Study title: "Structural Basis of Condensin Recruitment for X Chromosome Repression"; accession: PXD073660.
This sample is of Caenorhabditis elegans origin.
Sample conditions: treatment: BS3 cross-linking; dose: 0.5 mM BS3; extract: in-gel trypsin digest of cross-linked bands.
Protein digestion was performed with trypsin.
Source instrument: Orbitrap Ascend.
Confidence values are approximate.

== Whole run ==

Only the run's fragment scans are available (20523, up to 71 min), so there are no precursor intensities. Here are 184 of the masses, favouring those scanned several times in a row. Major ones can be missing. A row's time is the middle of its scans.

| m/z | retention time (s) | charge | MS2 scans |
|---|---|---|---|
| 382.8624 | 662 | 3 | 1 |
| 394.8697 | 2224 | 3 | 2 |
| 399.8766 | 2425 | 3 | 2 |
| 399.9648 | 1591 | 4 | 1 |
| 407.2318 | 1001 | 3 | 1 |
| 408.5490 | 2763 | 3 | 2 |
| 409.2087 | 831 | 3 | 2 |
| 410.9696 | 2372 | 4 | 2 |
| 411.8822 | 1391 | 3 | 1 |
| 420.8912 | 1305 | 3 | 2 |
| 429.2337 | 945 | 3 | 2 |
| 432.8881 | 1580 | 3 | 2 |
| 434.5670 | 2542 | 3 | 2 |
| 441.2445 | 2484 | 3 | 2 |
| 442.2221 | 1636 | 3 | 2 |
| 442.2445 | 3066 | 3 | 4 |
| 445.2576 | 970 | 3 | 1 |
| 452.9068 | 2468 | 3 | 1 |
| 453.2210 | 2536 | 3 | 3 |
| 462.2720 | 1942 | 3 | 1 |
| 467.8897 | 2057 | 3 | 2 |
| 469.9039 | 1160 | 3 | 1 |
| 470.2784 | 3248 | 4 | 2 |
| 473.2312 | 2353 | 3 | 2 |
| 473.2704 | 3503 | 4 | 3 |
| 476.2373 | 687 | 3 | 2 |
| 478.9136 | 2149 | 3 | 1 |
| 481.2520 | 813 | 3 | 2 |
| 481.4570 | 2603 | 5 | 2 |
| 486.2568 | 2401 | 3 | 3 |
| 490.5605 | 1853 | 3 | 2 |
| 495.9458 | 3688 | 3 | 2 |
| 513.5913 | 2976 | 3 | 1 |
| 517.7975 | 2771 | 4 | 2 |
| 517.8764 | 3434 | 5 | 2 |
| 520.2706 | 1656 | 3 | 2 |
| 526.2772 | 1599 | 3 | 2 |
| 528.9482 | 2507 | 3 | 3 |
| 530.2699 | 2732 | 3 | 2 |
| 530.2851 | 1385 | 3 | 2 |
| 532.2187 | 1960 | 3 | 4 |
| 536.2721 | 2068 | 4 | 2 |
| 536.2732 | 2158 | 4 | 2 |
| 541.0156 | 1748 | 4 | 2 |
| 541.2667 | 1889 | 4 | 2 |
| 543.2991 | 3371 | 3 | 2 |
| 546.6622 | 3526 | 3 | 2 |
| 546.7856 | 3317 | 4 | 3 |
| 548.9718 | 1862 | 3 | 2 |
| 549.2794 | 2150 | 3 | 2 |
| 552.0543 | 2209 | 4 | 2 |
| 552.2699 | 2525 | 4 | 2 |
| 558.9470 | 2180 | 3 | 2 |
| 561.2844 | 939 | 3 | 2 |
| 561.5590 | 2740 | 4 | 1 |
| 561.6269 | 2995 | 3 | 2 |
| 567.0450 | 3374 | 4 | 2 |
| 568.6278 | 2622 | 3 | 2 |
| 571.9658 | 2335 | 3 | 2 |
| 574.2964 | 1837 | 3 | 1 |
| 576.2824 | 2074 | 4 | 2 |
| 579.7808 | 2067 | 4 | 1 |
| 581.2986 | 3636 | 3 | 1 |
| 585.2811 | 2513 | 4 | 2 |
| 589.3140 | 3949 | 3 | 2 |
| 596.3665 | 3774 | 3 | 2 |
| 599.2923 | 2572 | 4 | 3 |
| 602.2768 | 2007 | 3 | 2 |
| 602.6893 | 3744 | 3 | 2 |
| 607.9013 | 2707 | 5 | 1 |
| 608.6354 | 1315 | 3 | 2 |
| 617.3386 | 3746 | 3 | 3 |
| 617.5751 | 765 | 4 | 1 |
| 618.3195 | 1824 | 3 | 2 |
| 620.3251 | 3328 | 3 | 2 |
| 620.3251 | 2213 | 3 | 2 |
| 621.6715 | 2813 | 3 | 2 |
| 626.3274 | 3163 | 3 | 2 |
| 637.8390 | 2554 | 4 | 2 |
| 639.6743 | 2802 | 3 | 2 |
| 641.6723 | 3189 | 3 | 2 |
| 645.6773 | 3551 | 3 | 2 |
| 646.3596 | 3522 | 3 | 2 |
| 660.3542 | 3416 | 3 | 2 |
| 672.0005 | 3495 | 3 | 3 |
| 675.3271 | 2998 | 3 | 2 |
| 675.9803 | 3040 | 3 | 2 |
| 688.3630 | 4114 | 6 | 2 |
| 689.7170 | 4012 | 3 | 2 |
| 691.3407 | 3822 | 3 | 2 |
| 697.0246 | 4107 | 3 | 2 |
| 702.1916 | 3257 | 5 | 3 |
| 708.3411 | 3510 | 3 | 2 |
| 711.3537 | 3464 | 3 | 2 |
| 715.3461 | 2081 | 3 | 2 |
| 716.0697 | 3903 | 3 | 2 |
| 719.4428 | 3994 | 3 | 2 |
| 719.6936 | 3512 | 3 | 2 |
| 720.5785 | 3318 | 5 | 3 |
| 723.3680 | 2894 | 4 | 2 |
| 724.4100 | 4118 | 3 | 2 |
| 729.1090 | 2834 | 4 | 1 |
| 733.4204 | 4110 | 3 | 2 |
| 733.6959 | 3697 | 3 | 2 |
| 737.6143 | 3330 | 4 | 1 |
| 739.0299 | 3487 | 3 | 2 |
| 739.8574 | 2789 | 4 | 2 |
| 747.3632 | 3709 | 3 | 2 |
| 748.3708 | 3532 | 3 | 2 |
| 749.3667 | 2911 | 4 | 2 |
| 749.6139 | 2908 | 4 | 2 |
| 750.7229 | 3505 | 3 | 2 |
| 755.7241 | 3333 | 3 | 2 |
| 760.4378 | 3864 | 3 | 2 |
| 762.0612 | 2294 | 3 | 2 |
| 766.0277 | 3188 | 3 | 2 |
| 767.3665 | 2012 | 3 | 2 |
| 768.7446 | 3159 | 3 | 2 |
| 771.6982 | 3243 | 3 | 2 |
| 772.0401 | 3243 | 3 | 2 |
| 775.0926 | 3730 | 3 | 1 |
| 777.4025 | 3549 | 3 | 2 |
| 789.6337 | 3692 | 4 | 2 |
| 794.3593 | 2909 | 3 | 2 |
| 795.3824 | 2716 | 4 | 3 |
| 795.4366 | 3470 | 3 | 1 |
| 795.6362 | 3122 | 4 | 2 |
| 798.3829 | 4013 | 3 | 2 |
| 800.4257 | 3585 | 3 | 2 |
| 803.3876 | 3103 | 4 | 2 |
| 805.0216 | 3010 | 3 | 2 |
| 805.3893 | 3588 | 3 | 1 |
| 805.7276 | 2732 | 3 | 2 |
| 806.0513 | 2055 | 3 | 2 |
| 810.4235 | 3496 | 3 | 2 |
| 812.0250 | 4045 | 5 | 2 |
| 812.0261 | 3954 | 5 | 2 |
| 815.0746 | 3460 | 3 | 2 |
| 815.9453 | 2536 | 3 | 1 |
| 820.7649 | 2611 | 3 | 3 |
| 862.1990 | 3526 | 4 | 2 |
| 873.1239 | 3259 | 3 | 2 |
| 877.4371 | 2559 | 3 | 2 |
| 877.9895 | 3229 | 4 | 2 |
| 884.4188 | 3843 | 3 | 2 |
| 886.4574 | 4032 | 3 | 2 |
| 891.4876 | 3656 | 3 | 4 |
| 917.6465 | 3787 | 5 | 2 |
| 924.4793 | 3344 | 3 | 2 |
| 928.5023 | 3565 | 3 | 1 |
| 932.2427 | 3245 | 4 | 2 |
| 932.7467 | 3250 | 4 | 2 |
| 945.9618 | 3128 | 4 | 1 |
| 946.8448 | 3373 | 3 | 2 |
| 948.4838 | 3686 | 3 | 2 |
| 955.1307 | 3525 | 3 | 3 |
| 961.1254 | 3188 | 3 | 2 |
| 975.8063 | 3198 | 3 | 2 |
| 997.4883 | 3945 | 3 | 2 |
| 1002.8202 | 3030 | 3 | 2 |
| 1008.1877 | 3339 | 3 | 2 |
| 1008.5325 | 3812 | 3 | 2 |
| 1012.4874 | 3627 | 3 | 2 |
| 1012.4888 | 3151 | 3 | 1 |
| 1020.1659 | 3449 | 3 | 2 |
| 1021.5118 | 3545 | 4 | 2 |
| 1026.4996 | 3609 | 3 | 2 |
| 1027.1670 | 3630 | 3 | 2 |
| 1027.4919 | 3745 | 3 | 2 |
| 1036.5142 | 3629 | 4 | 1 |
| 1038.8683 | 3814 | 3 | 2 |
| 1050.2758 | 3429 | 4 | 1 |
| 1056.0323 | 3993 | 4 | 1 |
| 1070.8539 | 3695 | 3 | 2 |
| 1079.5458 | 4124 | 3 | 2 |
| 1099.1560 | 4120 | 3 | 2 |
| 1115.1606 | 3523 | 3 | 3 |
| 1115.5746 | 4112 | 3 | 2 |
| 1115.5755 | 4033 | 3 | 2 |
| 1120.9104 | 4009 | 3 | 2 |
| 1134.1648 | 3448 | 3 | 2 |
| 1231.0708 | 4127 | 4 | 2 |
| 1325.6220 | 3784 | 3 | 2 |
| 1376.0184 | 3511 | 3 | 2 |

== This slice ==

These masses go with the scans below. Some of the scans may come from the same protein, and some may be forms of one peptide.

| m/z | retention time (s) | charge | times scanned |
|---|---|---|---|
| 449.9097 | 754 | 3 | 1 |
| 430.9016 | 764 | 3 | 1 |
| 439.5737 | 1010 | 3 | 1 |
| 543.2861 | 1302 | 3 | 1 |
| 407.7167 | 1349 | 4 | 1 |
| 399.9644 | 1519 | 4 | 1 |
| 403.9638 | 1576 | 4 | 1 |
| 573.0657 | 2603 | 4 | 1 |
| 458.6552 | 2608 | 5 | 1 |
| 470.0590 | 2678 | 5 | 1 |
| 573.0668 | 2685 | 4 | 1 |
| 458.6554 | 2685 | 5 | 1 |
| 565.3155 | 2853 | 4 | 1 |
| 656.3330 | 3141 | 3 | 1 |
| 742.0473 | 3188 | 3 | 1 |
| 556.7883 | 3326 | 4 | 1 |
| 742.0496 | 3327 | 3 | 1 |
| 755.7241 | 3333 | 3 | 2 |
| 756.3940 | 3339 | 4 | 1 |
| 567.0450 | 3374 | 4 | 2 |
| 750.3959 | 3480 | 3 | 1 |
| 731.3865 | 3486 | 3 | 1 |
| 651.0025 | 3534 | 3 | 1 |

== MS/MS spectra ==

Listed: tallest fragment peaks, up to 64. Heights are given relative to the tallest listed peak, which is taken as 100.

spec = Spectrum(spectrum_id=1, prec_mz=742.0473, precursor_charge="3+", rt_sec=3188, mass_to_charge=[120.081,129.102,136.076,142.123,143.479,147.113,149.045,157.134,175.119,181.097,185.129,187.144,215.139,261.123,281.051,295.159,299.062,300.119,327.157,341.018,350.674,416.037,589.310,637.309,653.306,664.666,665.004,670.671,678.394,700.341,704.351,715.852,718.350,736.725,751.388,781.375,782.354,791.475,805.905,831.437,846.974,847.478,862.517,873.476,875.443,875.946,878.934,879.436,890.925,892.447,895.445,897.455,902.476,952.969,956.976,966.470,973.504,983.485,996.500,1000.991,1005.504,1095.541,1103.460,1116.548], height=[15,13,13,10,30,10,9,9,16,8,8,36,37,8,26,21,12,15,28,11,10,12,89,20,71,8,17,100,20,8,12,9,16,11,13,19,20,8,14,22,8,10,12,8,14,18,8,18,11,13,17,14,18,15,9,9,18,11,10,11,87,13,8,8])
Possible peptides:
  ITP(ox)FTFHGVISNITEM(ox)KEK: 0.30
Fragment annotation: imm F at 120.081, y1-H2O at 129.102, y1 at 147.113, a2 at 187.144, b2 at 215.139, y17^3 at 670.671, y18^3 at 704.351, y13^2 at 751.388, y6 at 781.375, y15^2 at 875.443, y15^2 isotope at 875.946, y17-CH4SO^2 at 973.504, y17-H2O^2 at 996.500, y17^2 at 1005.504, y9 at 1095.541

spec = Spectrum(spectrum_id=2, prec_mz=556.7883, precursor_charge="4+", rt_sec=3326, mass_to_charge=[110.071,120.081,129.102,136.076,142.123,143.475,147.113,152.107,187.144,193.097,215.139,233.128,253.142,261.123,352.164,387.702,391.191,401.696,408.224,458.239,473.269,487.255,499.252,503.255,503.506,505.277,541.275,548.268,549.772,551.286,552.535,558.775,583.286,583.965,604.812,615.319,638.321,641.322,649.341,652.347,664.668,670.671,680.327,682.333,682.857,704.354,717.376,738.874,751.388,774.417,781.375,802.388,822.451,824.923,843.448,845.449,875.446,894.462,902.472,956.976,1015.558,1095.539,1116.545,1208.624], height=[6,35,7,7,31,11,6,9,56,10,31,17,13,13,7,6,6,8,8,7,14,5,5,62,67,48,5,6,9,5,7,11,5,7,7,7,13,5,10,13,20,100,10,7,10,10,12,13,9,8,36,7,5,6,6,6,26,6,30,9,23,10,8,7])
Possible peptides: no peptide assigned

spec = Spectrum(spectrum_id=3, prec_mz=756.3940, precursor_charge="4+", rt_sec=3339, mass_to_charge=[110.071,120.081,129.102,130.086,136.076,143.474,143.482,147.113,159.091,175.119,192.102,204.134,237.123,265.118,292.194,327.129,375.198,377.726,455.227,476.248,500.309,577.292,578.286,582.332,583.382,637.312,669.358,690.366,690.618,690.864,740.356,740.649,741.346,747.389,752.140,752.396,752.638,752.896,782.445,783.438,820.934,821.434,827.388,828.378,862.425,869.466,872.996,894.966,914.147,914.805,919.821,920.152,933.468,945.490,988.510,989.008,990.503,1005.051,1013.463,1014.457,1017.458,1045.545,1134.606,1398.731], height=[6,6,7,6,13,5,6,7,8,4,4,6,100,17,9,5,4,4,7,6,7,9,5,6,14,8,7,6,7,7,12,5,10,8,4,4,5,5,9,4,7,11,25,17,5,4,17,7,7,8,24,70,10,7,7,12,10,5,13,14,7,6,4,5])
Possible peptides: not identified

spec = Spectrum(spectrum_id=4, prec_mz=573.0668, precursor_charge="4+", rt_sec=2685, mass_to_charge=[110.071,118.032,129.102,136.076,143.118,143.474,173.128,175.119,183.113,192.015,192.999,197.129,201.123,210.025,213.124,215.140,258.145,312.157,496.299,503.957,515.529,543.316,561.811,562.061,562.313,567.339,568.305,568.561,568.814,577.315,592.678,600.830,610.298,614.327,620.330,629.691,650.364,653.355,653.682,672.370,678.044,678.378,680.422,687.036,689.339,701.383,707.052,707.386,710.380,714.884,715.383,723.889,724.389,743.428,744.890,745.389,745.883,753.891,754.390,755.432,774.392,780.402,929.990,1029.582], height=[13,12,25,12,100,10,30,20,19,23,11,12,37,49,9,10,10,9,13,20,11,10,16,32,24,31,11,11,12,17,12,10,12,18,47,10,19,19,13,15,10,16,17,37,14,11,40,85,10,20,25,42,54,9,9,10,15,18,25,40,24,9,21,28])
Possible peptides:
  LSQEHK(cam)PLVDYNKLAHALR: 0.35
  LSQEH(cam)KPLVDYNKLAHALR: 0.35
  LSQE(cam)HKPLVDYNKLAHALR: 0.15
These differ only in where the modification sits.
Fragment annotation under the best match: imm H at 110.071, imm Y at 136.076, a2 at 173.128, y1 at 175.119, b2-H2O at 183.113, b2 at 201.123, b3-NH3 at 312.157, y4 at 496.299, y13^3 at 503.957, y9^2 at 543.316, y5 at 567.339, precursor-H2O^4 at 568.561, precursor-NH3^4 at 568.814, y10^2 at 600.830, y11^2 at 650.364, y6 at 680.422, y13^2 at 755.432, b6 at 780.402

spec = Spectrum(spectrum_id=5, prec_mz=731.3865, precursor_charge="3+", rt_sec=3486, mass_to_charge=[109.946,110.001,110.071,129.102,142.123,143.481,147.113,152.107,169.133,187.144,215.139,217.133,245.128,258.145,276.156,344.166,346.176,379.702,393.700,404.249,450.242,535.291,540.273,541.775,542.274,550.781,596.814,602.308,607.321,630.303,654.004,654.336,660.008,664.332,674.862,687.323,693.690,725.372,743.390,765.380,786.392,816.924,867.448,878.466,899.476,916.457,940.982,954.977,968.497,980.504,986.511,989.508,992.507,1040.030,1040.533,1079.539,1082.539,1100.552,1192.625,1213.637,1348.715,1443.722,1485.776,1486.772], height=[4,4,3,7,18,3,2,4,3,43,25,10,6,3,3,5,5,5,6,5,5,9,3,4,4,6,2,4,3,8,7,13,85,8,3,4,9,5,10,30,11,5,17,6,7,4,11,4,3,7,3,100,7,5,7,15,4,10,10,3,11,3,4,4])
Possible peptides:
  ITPFTFHGVISNITEMKEK: 0.99
Fragment annotation: imm H at 110.071, y1-H2O at 129.102, y1 at 147.113, a2 at 187.144, b2 at 215.139, int(PF-CO) at 217.133, int(PF) at 245.128, y2-H2O at 258.145, y2 at 276.156, int(TPF) at 346.176, y3 at 404.249, y4 at 535.291, y9^2 at 540.273, y10^2 at 596.814, int(PFTFH) at 630.303, y17^3 at 660.008, y5 at 664.332, y12^2 at 674.862, int(PFTFHG) at 687.323, y18^3 at 693.690, y13^2 at 743.390, y6 at 765.380, y14^2 at 816.924, y15^2 at 867.448, y7 at 878.466, y16^2 at 940.982, y17-H2O^2 at 980.504, y17^2 at 989.508, y8 at 992.507, y18^2 at 1040.030, y18^2 isotope at 1040.533, y9 at 1079.539, y10 at 1192.625, y12 at 1348.715, y13 at 1485.776, y13 isotope at 1486.772

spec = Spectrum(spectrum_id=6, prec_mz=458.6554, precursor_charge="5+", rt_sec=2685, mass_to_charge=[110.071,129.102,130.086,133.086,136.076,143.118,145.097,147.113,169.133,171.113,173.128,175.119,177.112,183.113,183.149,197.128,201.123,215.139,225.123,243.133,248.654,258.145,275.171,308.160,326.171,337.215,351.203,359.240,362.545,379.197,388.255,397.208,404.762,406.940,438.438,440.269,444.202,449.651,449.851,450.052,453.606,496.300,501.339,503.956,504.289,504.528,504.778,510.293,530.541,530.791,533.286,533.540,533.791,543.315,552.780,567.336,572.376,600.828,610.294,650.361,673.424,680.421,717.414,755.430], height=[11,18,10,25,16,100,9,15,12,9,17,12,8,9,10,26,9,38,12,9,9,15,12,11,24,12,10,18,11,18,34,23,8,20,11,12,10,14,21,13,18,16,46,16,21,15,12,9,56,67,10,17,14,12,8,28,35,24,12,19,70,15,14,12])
Possible peptides:
  LSQEHK(cam)PLVDYNKLAHALR: 0.30
  LSQEH(cam)KPLVDYNKLAHALR: 0.30
  (cam)-LSQEHKPLVDYNKLAHALR: 0.20
  LSQE(cam)HKPLVDYNKLAHALR: 0.10
These differ only in where the modification sits.
Fragment annotation under the best match: imm H at 110.071, imm Y at 136.076, a2 at 173.128, y1 at 175.119, b2-H2O at 183.113, b2 at 201.123, y4^2 at 248.654, y3 at 359.240, y9^3 at 362.545, y7^2 at 404.762, y4 at 496.300, y13^3 at 503.956, y13^3 isotope at 504.289, y9^2 at 543.315, y5 at 567.336, y10^2 at 600.828, y11^2 at 650.361, y6 at 680.421, y13^2 at 755.430

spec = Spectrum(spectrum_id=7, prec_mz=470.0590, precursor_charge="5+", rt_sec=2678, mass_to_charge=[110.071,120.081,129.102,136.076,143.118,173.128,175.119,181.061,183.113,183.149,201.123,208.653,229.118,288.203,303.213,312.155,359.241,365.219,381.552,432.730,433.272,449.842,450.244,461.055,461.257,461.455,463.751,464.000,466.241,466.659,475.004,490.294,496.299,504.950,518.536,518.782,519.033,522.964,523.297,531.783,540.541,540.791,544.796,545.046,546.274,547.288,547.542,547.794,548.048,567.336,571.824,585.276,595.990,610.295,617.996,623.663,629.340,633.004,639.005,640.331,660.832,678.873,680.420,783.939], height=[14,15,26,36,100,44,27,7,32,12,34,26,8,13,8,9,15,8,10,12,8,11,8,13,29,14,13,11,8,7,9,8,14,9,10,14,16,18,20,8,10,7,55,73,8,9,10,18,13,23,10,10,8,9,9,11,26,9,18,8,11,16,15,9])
Possible peptides:
  LSQEHKPLVDYNK(glut)LAHALR: 0.25
  LSQEHK(glut)PLVDYNKLAHALR: 0.10
These differ only in where the modification sits.
Fragment annotation under the best match: imm H at 110.071, imm Y at 136.076, a2 at 173.128, y1 at 175.119, b2-H2O at 183.113, b2 at 201.123, y2 at 288.203, b3-NH3 at 312.155, y3 at 359.241, y4 at 496.299, y5 at 567.336, y6 at 680.420

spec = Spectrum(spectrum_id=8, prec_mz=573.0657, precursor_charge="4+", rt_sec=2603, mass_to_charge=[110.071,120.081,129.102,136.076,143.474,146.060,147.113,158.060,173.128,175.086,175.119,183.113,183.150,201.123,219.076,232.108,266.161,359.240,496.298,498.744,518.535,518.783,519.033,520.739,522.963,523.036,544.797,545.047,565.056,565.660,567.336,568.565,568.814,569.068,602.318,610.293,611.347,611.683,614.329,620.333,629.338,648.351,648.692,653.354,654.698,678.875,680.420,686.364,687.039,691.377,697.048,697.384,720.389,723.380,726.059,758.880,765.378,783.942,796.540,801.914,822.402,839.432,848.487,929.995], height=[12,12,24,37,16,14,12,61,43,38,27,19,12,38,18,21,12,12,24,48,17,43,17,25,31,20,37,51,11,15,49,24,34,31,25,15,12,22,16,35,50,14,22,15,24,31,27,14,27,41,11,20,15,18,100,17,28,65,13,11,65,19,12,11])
Possible peptides:
  LSQEHKPLVDYNK(cam)LAHALR: 0.50
  LSQEHKPLVD(cam)YNKLAHALR: 0.20
These differ only in where the modification sits.
Fragment annotation under the best match: imm H at 110.071, imm Y at 136.076, a2 at 173.128, y1 at 175.119, b2-H2O at 183.113, b2 at 201.123, int(HK) at 266.161, y3 at 359.240, y4 at 496.298, y13^3 at 522.963, y17^4 at 523.036, y18^4 at 544.797, y18^4 isotope at 545.047, y14^3 at 565.660, y5 at 567.336, precursor-H2O^4 at 568.565, precursor-NH3^4 at 568.814, precursor-NH3^4 isotope at 569.068, y15^3 at 611.347, y15^3 isotope at 611.683, y10-H2O^2 at 620.333, y10^2 at 629.338, y11^2 at 678.875, y6 at 680.420, y17^3 at 697.048, y17^3 isotope at 697.384, b6 at 723.380, y18^3 at 726.059, y13^2 at 783.942

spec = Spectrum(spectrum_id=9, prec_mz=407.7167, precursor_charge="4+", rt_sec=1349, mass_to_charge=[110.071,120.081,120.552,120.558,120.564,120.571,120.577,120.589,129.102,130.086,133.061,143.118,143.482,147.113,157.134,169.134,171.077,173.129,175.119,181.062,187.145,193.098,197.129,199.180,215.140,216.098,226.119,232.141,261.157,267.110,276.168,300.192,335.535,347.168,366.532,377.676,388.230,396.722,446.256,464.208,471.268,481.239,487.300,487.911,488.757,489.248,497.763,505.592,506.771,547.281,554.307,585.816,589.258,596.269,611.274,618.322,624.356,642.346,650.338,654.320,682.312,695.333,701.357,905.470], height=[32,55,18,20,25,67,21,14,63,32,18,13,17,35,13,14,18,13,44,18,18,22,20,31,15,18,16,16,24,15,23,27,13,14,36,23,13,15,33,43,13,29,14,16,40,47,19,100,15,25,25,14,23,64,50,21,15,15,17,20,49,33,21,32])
Possible peptides:
  LSQEHKPLVD(cam)YNK: 0.45
Fragment annotation: imm H at 110.071, y1-H2O at 129.102, y1-NH3 at 130.086, y1 at 147.113, a2 at 173.129, y2 at 261.157, y12^3 at 505.592, y9^2 at 585.816, y4 at 596.269, y10^2 at 650.338, y5 at 695.333, y7 at 905.470

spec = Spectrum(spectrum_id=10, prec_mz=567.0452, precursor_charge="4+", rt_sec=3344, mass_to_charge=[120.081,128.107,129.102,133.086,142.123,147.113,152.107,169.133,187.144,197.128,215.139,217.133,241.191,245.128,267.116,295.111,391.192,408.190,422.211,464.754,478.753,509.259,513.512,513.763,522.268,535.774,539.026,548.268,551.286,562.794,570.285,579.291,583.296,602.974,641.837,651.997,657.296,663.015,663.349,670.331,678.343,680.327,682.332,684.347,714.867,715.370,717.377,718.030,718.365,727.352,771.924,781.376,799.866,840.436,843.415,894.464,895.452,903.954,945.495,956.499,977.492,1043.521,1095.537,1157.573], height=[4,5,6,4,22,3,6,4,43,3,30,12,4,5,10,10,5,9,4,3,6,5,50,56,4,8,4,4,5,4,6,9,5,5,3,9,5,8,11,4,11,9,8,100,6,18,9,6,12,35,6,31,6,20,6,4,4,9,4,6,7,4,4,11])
Compared with scan 5, the neutral mass is about 73.01 Da heavier. Recurring here: scan 5's b2 and y1. Moved by the same mass, divided by the ion's charge: that scan's y15^2 to 903.954, y16^2 to 977.492, y17^3 to 684.347, y18^3 to 718.030.
Possible peptides:
  ITPFTFH(cam)GVISNITEM(ox)KEK: 0.65
Fragment annotation: imm F at 120.081, y1-H2O at 129.102, y1 at 147.113, a2 at 187.144, b2-H2O at 197.128, b2 at 215.139, y6^2 at 391.192, y17^4 at 513.512, y17^4 isotope at 513.763, y9^2 at 548.268, y4 at 551.286, precursor-NH3^4 at 562.794, y15^3 at 602.974, y16^3 at 651.997, y5 at 680.327, y17^3 at 684.347, y6-CH4SO at 717.377, y18^3 at 718.030, y18^3 isotope at 718.365, y6 at 781.376, y7 at 894.464, y15-NH3^2 at 895.452, y15^2 at 903.954, y16-CH4SO^2 at 945.495, y16^2 at 977.492, y9 at 1095.537

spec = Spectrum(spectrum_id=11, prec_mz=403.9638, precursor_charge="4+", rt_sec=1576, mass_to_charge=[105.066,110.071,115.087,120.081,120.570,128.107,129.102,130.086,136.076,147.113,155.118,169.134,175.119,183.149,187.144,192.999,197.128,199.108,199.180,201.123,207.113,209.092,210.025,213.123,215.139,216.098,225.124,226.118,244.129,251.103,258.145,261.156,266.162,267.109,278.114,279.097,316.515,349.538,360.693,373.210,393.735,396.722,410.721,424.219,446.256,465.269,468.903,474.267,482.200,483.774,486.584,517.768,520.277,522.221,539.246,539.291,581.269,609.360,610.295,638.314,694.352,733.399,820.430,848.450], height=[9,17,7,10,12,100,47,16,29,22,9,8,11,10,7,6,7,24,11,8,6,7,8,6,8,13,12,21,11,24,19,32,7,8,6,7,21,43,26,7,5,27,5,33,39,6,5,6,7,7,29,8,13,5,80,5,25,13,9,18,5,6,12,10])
Possible peptides:
  (ac)-LSQEHKPLVDYNK: 0.80
Fragment annotation: imm H at 110.071, a1 at 128.107, y1-H2O at 129.102, y1-NH3 at 130.086, imm Y at 136.076, y1 at 147.113, a2 at 215.139, int(SQ) at 216.098, b2-H2O at 225.124, y2-NH3 at 244.129, int(DY-CO) at 251.103, y2 at 261.156, int(HK) at 266.162, int(EH) at 267.109, int(YN) at 278.114, int(DY) at 279.097, y3 at 424.219, int(SQEH) at 482.200, y12^3 at 486.584, y4-NH3 at 522.221, y4 at 539.246, y5 at 638.314, y7 at 848.450

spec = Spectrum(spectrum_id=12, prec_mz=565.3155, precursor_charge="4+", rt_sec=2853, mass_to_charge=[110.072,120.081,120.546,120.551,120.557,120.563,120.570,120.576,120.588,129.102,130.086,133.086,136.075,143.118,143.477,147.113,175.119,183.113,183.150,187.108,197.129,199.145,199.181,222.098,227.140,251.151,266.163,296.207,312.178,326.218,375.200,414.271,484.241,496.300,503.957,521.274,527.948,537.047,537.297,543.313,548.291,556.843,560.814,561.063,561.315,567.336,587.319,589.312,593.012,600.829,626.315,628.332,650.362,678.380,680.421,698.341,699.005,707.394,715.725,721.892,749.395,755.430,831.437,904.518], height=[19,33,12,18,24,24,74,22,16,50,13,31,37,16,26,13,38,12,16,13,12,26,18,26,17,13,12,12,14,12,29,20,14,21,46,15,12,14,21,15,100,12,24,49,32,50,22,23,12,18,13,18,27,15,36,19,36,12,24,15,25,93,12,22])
Possible peptides:
  (+26)-LSQEHKPLVDYNKLAHALR: 0.75
Fragment annotation: imm H at 110.072, imm Y at 136.075, y1 at 175.119, a2 at 199.145, b2 at 227.140, b6^2 at 375.200, b4 at 484.241, y4 at 496.300, y13^3 at 503.957, y9^2 at 543.313, precursor-H2O^4 at 560.814, precursor-NH3^4 at 561.063, precursor-NH3^4 isotope at 561.315, y5 at 567.336, b10^2 at 587.319, y10^2 at 600.829, y11^2 at 650.362, y6 at 680.421, b6 at 749.395, y13^2 at 755.430

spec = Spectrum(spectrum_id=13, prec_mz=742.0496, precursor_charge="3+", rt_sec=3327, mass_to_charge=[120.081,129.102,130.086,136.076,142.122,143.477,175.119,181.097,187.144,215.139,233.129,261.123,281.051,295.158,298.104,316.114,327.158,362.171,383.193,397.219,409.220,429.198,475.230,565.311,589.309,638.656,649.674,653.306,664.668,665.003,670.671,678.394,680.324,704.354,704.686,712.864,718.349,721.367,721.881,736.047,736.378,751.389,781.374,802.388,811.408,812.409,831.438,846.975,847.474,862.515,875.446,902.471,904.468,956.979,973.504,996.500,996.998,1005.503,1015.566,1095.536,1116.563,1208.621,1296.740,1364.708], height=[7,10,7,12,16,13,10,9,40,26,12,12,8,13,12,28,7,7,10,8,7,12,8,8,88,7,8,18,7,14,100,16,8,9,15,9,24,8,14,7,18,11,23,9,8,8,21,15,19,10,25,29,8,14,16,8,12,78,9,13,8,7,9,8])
Possible peptides:
  ITP(ox)FTFHGVISNITEM(ox)KEK: 0.30
Fragment annotation: imm F at 120.081, y1-H2O at 129.102, y1-NH3 at 130.086, a2 at 187.144, b2 at 215.139, int(TP(ox)F) at 362.171, b10^2 at 565.311, y17^3 at 670.671, y5 at 680.324, y18^3 at 704.354, y18^3 isotope at 704.686, precursor-H2O^3 at 736.047, precursor-NH3^3 at 736.378, y13^2 at 751.389, y6 at 781.374, y15^2 at 875.446, y17-CH4SO^2 at 973.504, y17-H2O^2 at 996.500, y17-NH3^2 at 996.998, y17^2 at 1005.503, y9 at 1095.536, y10 at 1208.621, y12 at 1364.708

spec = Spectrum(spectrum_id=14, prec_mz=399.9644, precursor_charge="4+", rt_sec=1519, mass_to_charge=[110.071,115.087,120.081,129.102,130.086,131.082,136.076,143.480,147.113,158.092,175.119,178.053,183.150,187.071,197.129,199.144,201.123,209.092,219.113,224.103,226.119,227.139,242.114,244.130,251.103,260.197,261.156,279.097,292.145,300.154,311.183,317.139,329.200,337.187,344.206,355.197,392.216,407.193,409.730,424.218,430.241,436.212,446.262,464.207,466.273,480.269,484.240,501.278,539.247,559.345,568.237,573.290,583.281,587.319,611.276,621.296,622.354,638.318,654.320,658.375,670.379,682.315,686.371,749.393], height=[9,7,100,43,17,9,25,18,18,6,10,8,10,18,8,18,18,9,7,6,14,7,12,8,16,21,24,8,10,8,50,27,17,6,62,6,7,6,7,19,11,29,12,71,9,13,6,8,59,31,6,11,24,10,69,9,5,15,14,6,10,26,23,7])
Possible peptides:
  (+26)-LSQEHKPLVDYNK: 0.85
Fragment annotation: imm H at 110.071, y1-H2O at 129.102, y1-NH3 at 130.086, y2^2 at 131.082, imm Y at 136.076, y1 at 147.113, a2 at 199.144, b2 at 227.139, y2-NH3 at 244.130, y2 at 261.156, b3-H2O at 337.187, b3 at 355.197, y3-NH3 at 407.193, y3 at 424.218, b8^2 at 480.269, b4 at 484.240, y4 at 539.247, b10^2 at 587.319, b5 at 621.296, y5 at 638.318, b6 at 749.393

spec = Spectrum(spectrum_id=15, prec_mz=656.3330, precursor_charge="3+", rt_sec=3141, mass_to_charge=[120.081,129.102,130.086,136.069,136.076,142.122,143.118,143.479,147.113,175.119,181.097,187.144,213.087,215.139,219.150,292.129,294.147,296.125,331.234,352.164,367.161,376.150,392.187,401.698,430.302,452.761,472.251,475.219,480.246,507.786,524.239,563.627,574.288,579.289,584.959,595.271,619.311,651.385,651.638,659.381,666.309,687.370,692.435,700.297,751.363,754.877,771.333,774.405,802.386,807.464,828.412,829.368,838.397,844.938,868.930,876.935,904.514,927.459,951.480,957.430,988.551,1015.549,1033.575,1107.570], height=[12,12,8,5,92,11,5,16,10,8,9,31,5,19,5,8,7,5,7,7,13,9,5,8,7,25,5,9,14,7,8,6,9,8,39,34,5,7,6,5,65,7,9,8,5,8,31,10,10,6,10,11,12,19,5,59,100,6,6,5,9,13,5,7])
Against scan 5, this peptide measures about 225.16 Da lighter. The peaks in common include that scan's b2 and y1. Moved by the same mass, divided by the ion's charge: that scan's y15^2 to 754.877 (y13^2 here), y16^2 to 828.412 (y14^2 here), y17^2 to 876.935 (y15^2 here), y17^3 to 584.959 (y15^3 here), y18^2 to 927.459 (y16^2 here).
Possible peptides:
  ITPFTFH(ox)GVISNITEM(ox)K: 0.70
Fragment annotation: imm F at 120.081, y1-H2O at 129.102, y1-NH3 at 130.086, y1 at 147.113, a2 at 187.144, b2 at 215.139, y2 at 294.147, y4 at 524.239, y15^3 at 584.959, y5-H2O at 619.311, y6-CH4SO at 687.370, y6 at 751.363, y13^2 at 754.877, y14^2 at 828.412, y7 at 838.397, y15-CH4SO^2 at 844.938, y15^2 at 876.935, y16^2 at 927.459, y8 at 951.480, y10 at 1107.570

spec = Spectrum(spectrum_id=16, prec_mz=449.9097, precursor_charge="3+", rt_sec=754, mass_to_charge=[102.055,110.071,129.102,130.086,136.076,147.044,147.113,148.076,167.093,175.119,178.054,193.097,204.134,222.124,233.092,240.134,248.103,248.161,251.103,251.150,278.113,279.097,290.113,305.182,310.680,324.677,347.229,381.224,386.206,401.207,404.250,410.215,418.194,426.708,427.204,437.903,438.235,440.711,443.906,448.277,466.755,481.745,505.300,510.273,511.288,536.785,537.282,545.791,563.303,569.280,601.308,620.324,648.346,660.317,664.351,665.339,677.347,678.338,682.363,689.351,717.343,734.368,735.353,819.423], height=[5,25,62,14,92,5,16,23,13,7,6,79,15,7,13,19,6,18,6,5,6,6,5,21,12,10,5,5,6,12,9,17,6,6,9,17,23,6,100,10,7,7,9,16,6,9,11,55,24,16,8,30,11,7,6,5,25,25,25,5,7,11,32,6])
Possible peptides:
  EKASLHLNNH(cam)K: 0.70
Fragment annotation: a1 at 102.055, imm H at 110.071, y1-H2O at 129.102, y1-NH3 at 130.086, y1 at 147.113, b2-H2O at 240.134, b6-H2O^2 at 324.677, y6^2 at 410.215, precursor-H2O^3 at 443.906, y7^2 at 466.755, y8^2 at 510.273, b5-H2O at 511.288, y9-H2O^2 at 536.785, y9-NH3^2 at 537.282, y9^2 at 545.791, y4 at 569.280, b10^2 at 601.308, b6-H2O at 648.346, y5-NH3 at 665.339, y5 at 682.363, y6 at 819.423

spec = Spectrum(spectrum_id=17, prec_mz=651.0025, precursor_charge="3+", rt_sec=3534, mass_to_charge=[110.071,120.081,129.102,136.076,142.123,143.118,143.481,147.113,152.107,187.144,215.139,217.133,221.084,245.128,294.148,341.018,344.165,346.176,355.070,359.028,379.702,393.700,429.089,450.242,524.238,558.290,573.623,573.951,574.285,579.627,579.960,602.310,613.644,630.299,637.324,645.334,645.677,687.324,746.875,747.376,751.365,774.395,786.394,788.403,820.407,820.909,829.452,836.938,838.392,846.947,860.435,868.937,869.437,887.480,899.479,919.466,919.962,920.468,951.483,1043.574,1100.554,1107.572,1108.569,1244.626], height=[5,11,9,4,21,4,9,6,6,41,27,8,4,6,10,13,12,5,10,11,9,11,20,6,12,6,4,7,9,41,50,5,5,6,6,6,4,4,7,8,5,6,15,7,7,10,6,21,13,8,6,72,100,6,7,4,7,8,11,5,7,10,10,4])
Against scan 5, the neutral mass is about 241.15 Da lighter. Shared peaks include scan 5's b2 and y1. Moved by the same mass: scan 5's y4 to 294.148 (y2 here), y6 to 524.238 (y4 here), y7 to 637.324 (y5 here), y8 to 751.365 (y6 here), y9 to 838.392 (y7 here).
Possible peptides:
  ITPFTFHGVISNITEM(ox)K: 0.99
Fragment annotation: imm H at 110.071, imm F at 120.081, y1-H2O at 129.102, y1 at 147.113, a2 at 187.144, b2 at 215.139, y2 at 294.148, int(TPF) at 346.176, y4 at 524.238, y15^3 at 579.627, y15^3 isotope at 579.960, int(PFTFH) at 630.299, y5 at 637.324, precursor-NH3^3 at 645.334, int(PFTFHG) at 687.324, y13^2 at 746.875, y13^2 isotope at 747.376, y6 at 751.365, y7-CH4SO at 774.395, y14^2 at 820.407, y14^2 isotope at 820.909, y15-CH4SO^2 at 836.938, y7 at 838.392, y15^2 at 868.937, y15^2 isotope at 869.437, y8-CH4SO at 887.480, y16^2 at 919.466, y16^2 isotope at 919.962, y16^2 2nd isotope at 920.468, y8 at 951.483, y10-CH4SO at 1043.574, y10 at 1107.572, y10 isotope at 1108.569, y11 at 1244.626

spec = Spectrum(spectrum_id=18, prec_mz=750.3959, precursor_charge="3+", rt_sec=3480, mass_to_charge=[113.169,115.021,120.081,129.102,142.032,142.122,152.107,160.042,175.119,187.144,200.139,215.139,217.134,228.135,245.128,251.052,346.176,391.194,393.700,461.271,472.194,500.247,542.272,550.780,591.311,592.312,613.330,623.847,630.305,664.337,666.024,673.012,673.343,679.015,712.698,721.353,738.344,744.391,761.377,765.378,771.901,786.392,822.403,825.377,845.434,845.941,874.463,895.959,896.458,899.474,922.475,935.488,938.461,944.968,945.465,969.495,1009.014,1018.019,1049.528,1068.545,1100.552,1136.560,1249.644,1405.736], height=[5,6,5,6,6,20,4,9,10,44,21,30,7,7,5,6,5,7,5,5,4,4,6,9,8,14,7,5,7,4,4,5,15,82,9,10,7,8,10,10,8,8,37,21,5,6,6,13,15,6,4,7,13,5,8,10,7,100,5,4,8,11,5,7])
Relative to scan 5, this peptide measures about 57.03 Da heavier. Shared peaks include that scan's b2. Moved by the same mass: that scan's y3 to 461.271, y4 to 592.312, y5 to 721.353, y6 to 822.403, y7 to 935.488.
Possible peptides:
  ITPFTFHGVISNITEMK(cam)EK: 0.55
  ITPFTFHGVISNITEMKE(cam)K: 0.20
These differ only in where the modification sits.
Fragment annotation under the best match: imm F at 120.081, y1-H2O at 129.102, a2 at 187.144, int(NI-CO) at 200.139, b2 at 215.139, int(PF-CO) at 217.134, int(NI) at 228.135, int(PF) at 245.128, int(TPF) at 346.176, y3 at 461.271, y4 at 592.312, int(PFTFH) at 630.305, y17^3 at 679.015, y18^3 at 712.698, y5 at 721.353, precursor-H2O^3 at 744.391, y13^2 at 771.901, y6 at 822.403, y14^2 at 845.434, y14^2 isotope at 845.941, y15^2 at 895.959, y15^2 isotope at 896.458, y7 at 935.488, y16^2 at 969.495, y17-H2O^2 at 1009.014, y17^2 at 1018.019, y8 at 1049.528, y18^2 at 1068.545, y9 at 1136.560, y10 at 1249.644, y12 at 1405.736

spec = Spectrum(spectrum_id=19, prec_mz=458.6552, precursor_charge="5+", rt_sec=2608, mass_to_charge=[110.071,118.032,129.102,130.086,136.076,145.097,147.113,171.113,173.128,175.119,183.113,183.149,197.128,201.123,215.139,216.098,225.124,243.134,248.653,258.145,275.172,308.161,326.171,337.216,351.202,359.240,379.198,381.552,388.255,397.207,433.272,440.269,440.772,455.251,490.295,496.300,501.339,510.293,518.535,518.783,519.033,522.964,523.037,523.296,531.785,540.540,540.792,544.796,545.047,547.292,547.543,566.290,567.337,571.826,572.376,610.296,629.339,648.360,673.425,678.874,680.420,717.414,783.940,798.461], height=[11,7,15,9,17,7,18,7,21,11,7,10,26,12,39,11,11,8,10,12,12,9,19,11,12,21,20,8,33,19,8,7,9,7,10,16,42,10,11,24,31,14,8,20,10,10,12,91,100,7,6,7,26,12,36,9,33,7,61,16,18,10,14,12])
Possible peptides:
  LSQEHKPLVDYNK(cam)LAHALR: 0.90
Fragment annotation: imm H at 110.071, imm Y at 136.076, a2 at 173.128, y1 at 175.119, b2-H2O at 183.113, b2 at 201.123, y4^2 at 248.653, y3 at 359.240, y9^3 at 381.552, y7^2 at 433.272, precursor-NH3^5 at 455.251, y8^2 at 490.295, y4 at 496.300, y13^3 at 522.964, y13^3 isotope at 523.296, y5 at 567.337, y9^2 at 571.826, y10^2 at 629.339, y11^2 at 678.874, y6 at 680.420, y13^2 at 783.940

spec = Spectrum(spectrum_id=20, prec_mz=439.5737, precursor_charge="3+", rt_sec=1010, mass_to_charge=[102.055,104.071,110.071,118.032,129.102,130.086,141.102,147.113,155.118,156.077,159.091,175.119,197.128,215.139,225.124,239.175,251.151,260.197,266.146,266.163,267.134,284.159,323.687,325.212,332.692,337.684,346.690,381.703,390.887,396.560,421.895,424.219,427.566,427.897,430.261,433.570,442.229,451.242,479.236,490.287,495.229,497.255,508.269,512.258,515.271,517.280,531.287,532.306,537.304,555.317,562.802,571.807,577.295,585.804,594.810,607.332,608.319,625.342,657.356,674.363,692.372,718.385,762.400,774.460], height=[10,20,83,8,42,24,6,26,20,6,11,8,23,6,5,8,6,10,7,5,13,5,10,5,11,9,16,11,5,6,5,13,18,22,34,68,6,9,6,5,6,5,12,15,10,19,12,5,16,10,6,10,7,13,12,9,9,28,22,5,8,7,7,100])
Possible peptides:
  (+26)-EKASLHLNNHK: 0.90
Fragment annotation: imm E at 102.055, imm H at 110.071, y1-H2O at 129.102, y1-NH3 at 130.086, y1 at 147.113, int(LH) at 251.151, y2-H2O at 266.163, b2-NH3 at 267.134, b2 at 284.159, b6-H2O^2 at 337.684, b6^2 at 346.690, y6^2 at 381.703, b4-H2O at 424.219, precursor-H2O^3 at 433.570, b4 at 442.229, int(HLNN) at 479.236, y4-NH3 at 495.229, b9-H2O^2 at 508.269, y4 at 512.258, b9^2 at 517.280, b5-H2O at 537.304, b5 at 555.317, b10-NH3^2 at 577.295, b10^2 at 585.804, y5-NH3 at 608.319, y5 at 625.342, b6-H2O at 674.363, b6 at 692.372, y6 at 762.400

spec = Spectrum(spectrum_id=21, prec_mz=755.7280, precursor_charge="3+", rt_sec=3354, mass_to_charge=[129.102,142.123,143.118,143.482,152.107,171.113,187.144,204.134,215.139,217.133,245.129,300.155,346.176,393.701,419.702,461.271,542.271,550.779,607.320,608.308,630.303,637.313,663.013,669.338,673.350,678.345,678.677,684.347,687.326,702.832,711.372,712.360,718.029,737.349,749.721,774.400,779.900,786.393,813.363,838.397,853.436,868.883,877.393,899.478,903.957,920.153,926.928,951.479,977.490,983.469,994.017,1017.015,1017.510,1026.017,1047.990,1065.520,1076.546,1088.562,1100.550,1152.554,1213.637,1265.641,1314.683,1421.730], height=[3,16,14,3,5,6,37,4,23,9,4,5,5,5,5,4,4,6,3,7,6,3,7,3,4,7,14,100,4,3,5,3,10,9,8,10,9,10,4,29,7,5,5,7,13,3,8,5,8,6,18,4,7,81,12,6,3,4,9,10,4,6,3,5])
Possible peptides:
  ITPFTFHGVISNITEM(ox)K(cam)EK: 0.45
  ITPFTFHGVISNITEM(ox)KE(cam)K: 0.15
  ITPFTFHGVISNITEM(ox)KEK(cam): 0.15
These differ only in where the modification sits.
Fragment annotation under the best match: y1-H2O at 129.102, a2 at 187.144, b2 at 215.139, int(PF-CO) at 217.133, int(PF) at 245.129, int(TPF) at 346.176, y6^2 at 419.702, y3 at 461.271, y4 at 608.308, int(PFTFH) at 630.303, y5-CH4SO at 673.350, y17^3 at 684.347, int(PFTFHG) at 687.326, y12^2 at 711.372, y18^3 at 718.029, y5 at 737.349, precursor-H2O^3 at 749.721, y6-CH4SO at 774.400, y13^2 at 779.900, y6 at 838.397, y14^2 at 853.436, y15^2 at 903.957, y7 at 951.479, y16^2 at 977.490, y17-CH4SO^2 at 994.017, y17-H2O^2 at 1017.015, y17-NH3^2 at 1017.510, y17^2 at 1026.017, y8 at 1065.520, y18^2 at 1076.546, y9-CH4SO at 1088.562, y9 at 1152.554, y10 at 1265.641, b12 at 1314.683, y12 at 1421.730

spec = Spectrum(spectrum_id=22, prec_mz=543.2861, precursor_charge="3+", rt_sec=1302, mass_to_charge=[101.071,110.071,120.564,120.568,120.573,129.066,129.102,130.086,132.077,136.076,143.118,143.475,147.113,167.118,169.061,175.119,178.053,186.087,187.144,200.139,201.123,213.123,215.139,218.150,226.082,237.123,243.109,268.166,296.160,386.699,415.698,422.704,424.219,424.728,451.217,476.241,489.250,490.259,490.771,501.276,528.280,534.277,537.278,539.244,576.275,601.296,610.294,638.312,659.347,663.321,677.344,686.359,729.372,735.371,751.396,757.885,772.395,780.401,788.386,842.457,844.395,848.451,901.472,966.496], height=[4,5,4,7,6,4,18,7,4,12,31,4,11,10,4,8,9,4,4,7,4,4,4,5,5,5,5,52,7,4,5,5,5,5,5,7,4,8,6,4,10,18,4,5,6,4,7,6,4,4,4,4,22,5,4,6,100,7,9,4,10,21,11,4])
Possible peptides:
  LSQEHK(cam)PLVDYNK: 0.25
  LSQEH(cam)KPLVDYNK: 0.25
  (cam)-LSQEHKPLVDYNK: 0.10
  LSQE(cam)HKPLVDYNK: 0.10
These differ only in where the modification sits.
Fragment annotation under the best match: imm Q at 101.071, imm H at 110.071, y1-H2O at 129.102, y1-NH3 at 130.086, imm Y at 136.076, y1 at 147.113, b2 at 201.123, y3 at 424.219, y7^2 at 424.728, precursor-H2O^3 at 537.278, y4 at 539.244, y5 at 638.312, y6 at 751.396, y12^2 at 757.885, b6 at 780.401, y7 at 848.451

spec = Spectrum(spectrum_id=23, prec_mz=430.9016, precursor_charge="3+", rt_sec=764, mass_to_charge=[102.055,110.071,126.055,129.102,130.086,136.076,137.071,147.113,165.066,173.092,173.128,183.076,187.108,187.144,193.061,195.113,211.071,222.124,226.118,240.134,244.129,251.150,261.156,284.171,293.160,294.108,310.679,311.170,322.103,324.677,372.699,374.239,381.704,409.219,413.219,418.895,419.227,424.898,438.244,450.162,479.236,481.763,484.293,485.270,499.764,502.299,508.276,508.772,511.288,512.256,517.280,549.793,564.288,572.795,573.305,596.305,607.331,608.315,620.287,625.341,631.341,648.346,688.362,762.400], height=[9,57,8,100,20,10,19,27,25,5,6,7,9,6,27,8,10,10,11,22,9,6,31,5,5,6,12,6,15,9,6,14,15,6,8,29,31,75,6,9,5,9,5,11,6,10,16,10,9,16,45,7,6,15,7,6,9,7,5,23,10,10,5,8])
Against scan 20, the neutral mass is about 26.02 Da lighter. Shared peaks include that scan's y1, y4, y5, y6 and y6^2. Moved by the same mass, divided by the ion's charge: that scan's b10^2 to 572.795.
Possible peptides:
  EKASLHLNNHK: 0.99
Fragment annotation: a1 at 102.055, imm H at 110.071, y1-H2O at 129.102, y1-NH3 at 130.086, y1 at 147.113, b2-H2O at 240.134, int(LH) at 251.150, y2 at 284.171, b3-H2O at 311.170, b6-H2O^2 at 324.677, y6^2 at 381.704, int(ASLH) at 409.219, precursor-H2O^3 at 424.898, y7^2 at 438.244, int(HLNN) at 479.236, y8^2 at 481.763, y9-H2O^2 at 508.276, y9-NH3^2 at 508.772, b5-H2O at 511.288, y4 at 512.256, y9^2 at 517.280, b10-NH3^2 at 564.288, b10^2 at 572.795, y5-NH3 at 608.315, y5 at 625.341, b6-H2O at 648.346, y6 at 762.400

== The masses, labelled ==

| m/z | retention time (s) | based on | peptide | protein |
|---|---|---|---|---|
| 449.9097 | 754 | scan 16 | EKASLHLNNH(cam)K (uncertain) | sdc-3, if the peptide is right |
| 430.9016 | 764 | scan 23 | EKASLHLNNHK | sdc-3 |
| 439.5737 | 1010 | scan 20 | (+26)-EKASLHLNNHK | sdc-3 |
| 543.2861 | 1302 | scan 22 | LSQEHK(cam)PLVDYNK (only a guess) | sdc-3, if the peptide is right |
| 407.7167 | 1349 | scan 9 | LSQEHKPLVD(cam)YNK (only a guess) | sdc-3, if the peptide is right |
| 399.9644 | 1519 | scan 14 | (+26)-LSQEHKPLVDYNK | sdc-3 |
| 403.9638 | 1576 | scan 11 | (ac)-LSQEHKPLVDYNK (uncertain) | sdc-3, if the peptide is right |
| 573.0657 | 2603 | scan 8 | LSQEHKPLVDYNK(cam)LAHALR (uncertain) | sdc-3, if the peptide is right |
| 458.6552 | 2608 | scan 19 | LSQEHKPLVDYNK(cam)LAHALR | sdc-3 |
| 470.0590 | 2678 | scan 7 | LSQEHKPLVDYNK(glut)LAHALR (only a guess) | sdc-3, if the peptide is right |
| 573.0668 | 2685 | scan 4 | LSQEHK(cam)PLVDYNKLAHALR (site uncertain) | sdc-3 |
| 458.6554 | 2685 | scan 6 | LSQEHK(cam)PLVDYNKLAHALR (site uncertain) | sdc-3 |
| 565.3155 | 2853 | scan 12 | (+26)-LSQEHKPLVDYNKLAHALR (uncertain) | sdc-3, if the peptide is right |
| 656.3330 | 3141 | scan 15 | ITPFTFH(ox)GVISNITEM(ox)K (uncertain) | sdc-3, if the peptide is right |
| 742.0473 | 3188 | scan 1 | ITP(ox)FTFHGVISNITEM(ox)KEK (only a guess) | sdc-3, if the peptide is right |
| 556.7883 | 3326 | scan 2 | not assigned | - |
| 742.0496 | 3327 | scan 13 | ITP(ox)FTFHGVISNITEM(ox)KEK (only a guess) | sdc-3, if the peptide is right |
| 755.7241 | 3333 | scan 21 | ITPFTFHGVISNITEM(ox)K(cam)EK (only a guess) | sdc-3, if the peptide is right |
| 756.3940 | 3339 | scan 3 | not assigned | - |
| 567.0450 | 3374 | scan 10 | ITPFTFH(cam)GVISNITEM(ox)KEK (uncertain) | sdc-3, if the peptide is right |
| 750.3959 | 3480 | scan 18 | ITPFTFHGVISNITEMK(cam)EK (uncertain) | sdc-3, if the peptide is right |
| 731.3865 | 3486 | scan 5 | ITPFTFHGVISNITEMKEK | sdc-3 |
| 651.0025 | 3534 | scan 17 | ITPFTFHGVISNITEM(ox)K | sdc-3 |

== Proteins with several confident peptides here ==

- Scans 4, 5, 6, 14, 17, 19, 20 and 23: 5 peptides of Zinc finger protein sdc-3 (sdc-3, P34706). These scans cover residues 1880-1928 of its 2150 residues. Scans 1, 7, 8, 9, 10, 11, 12, 13, 15, 16, 18, 21 and 22 may belong here too.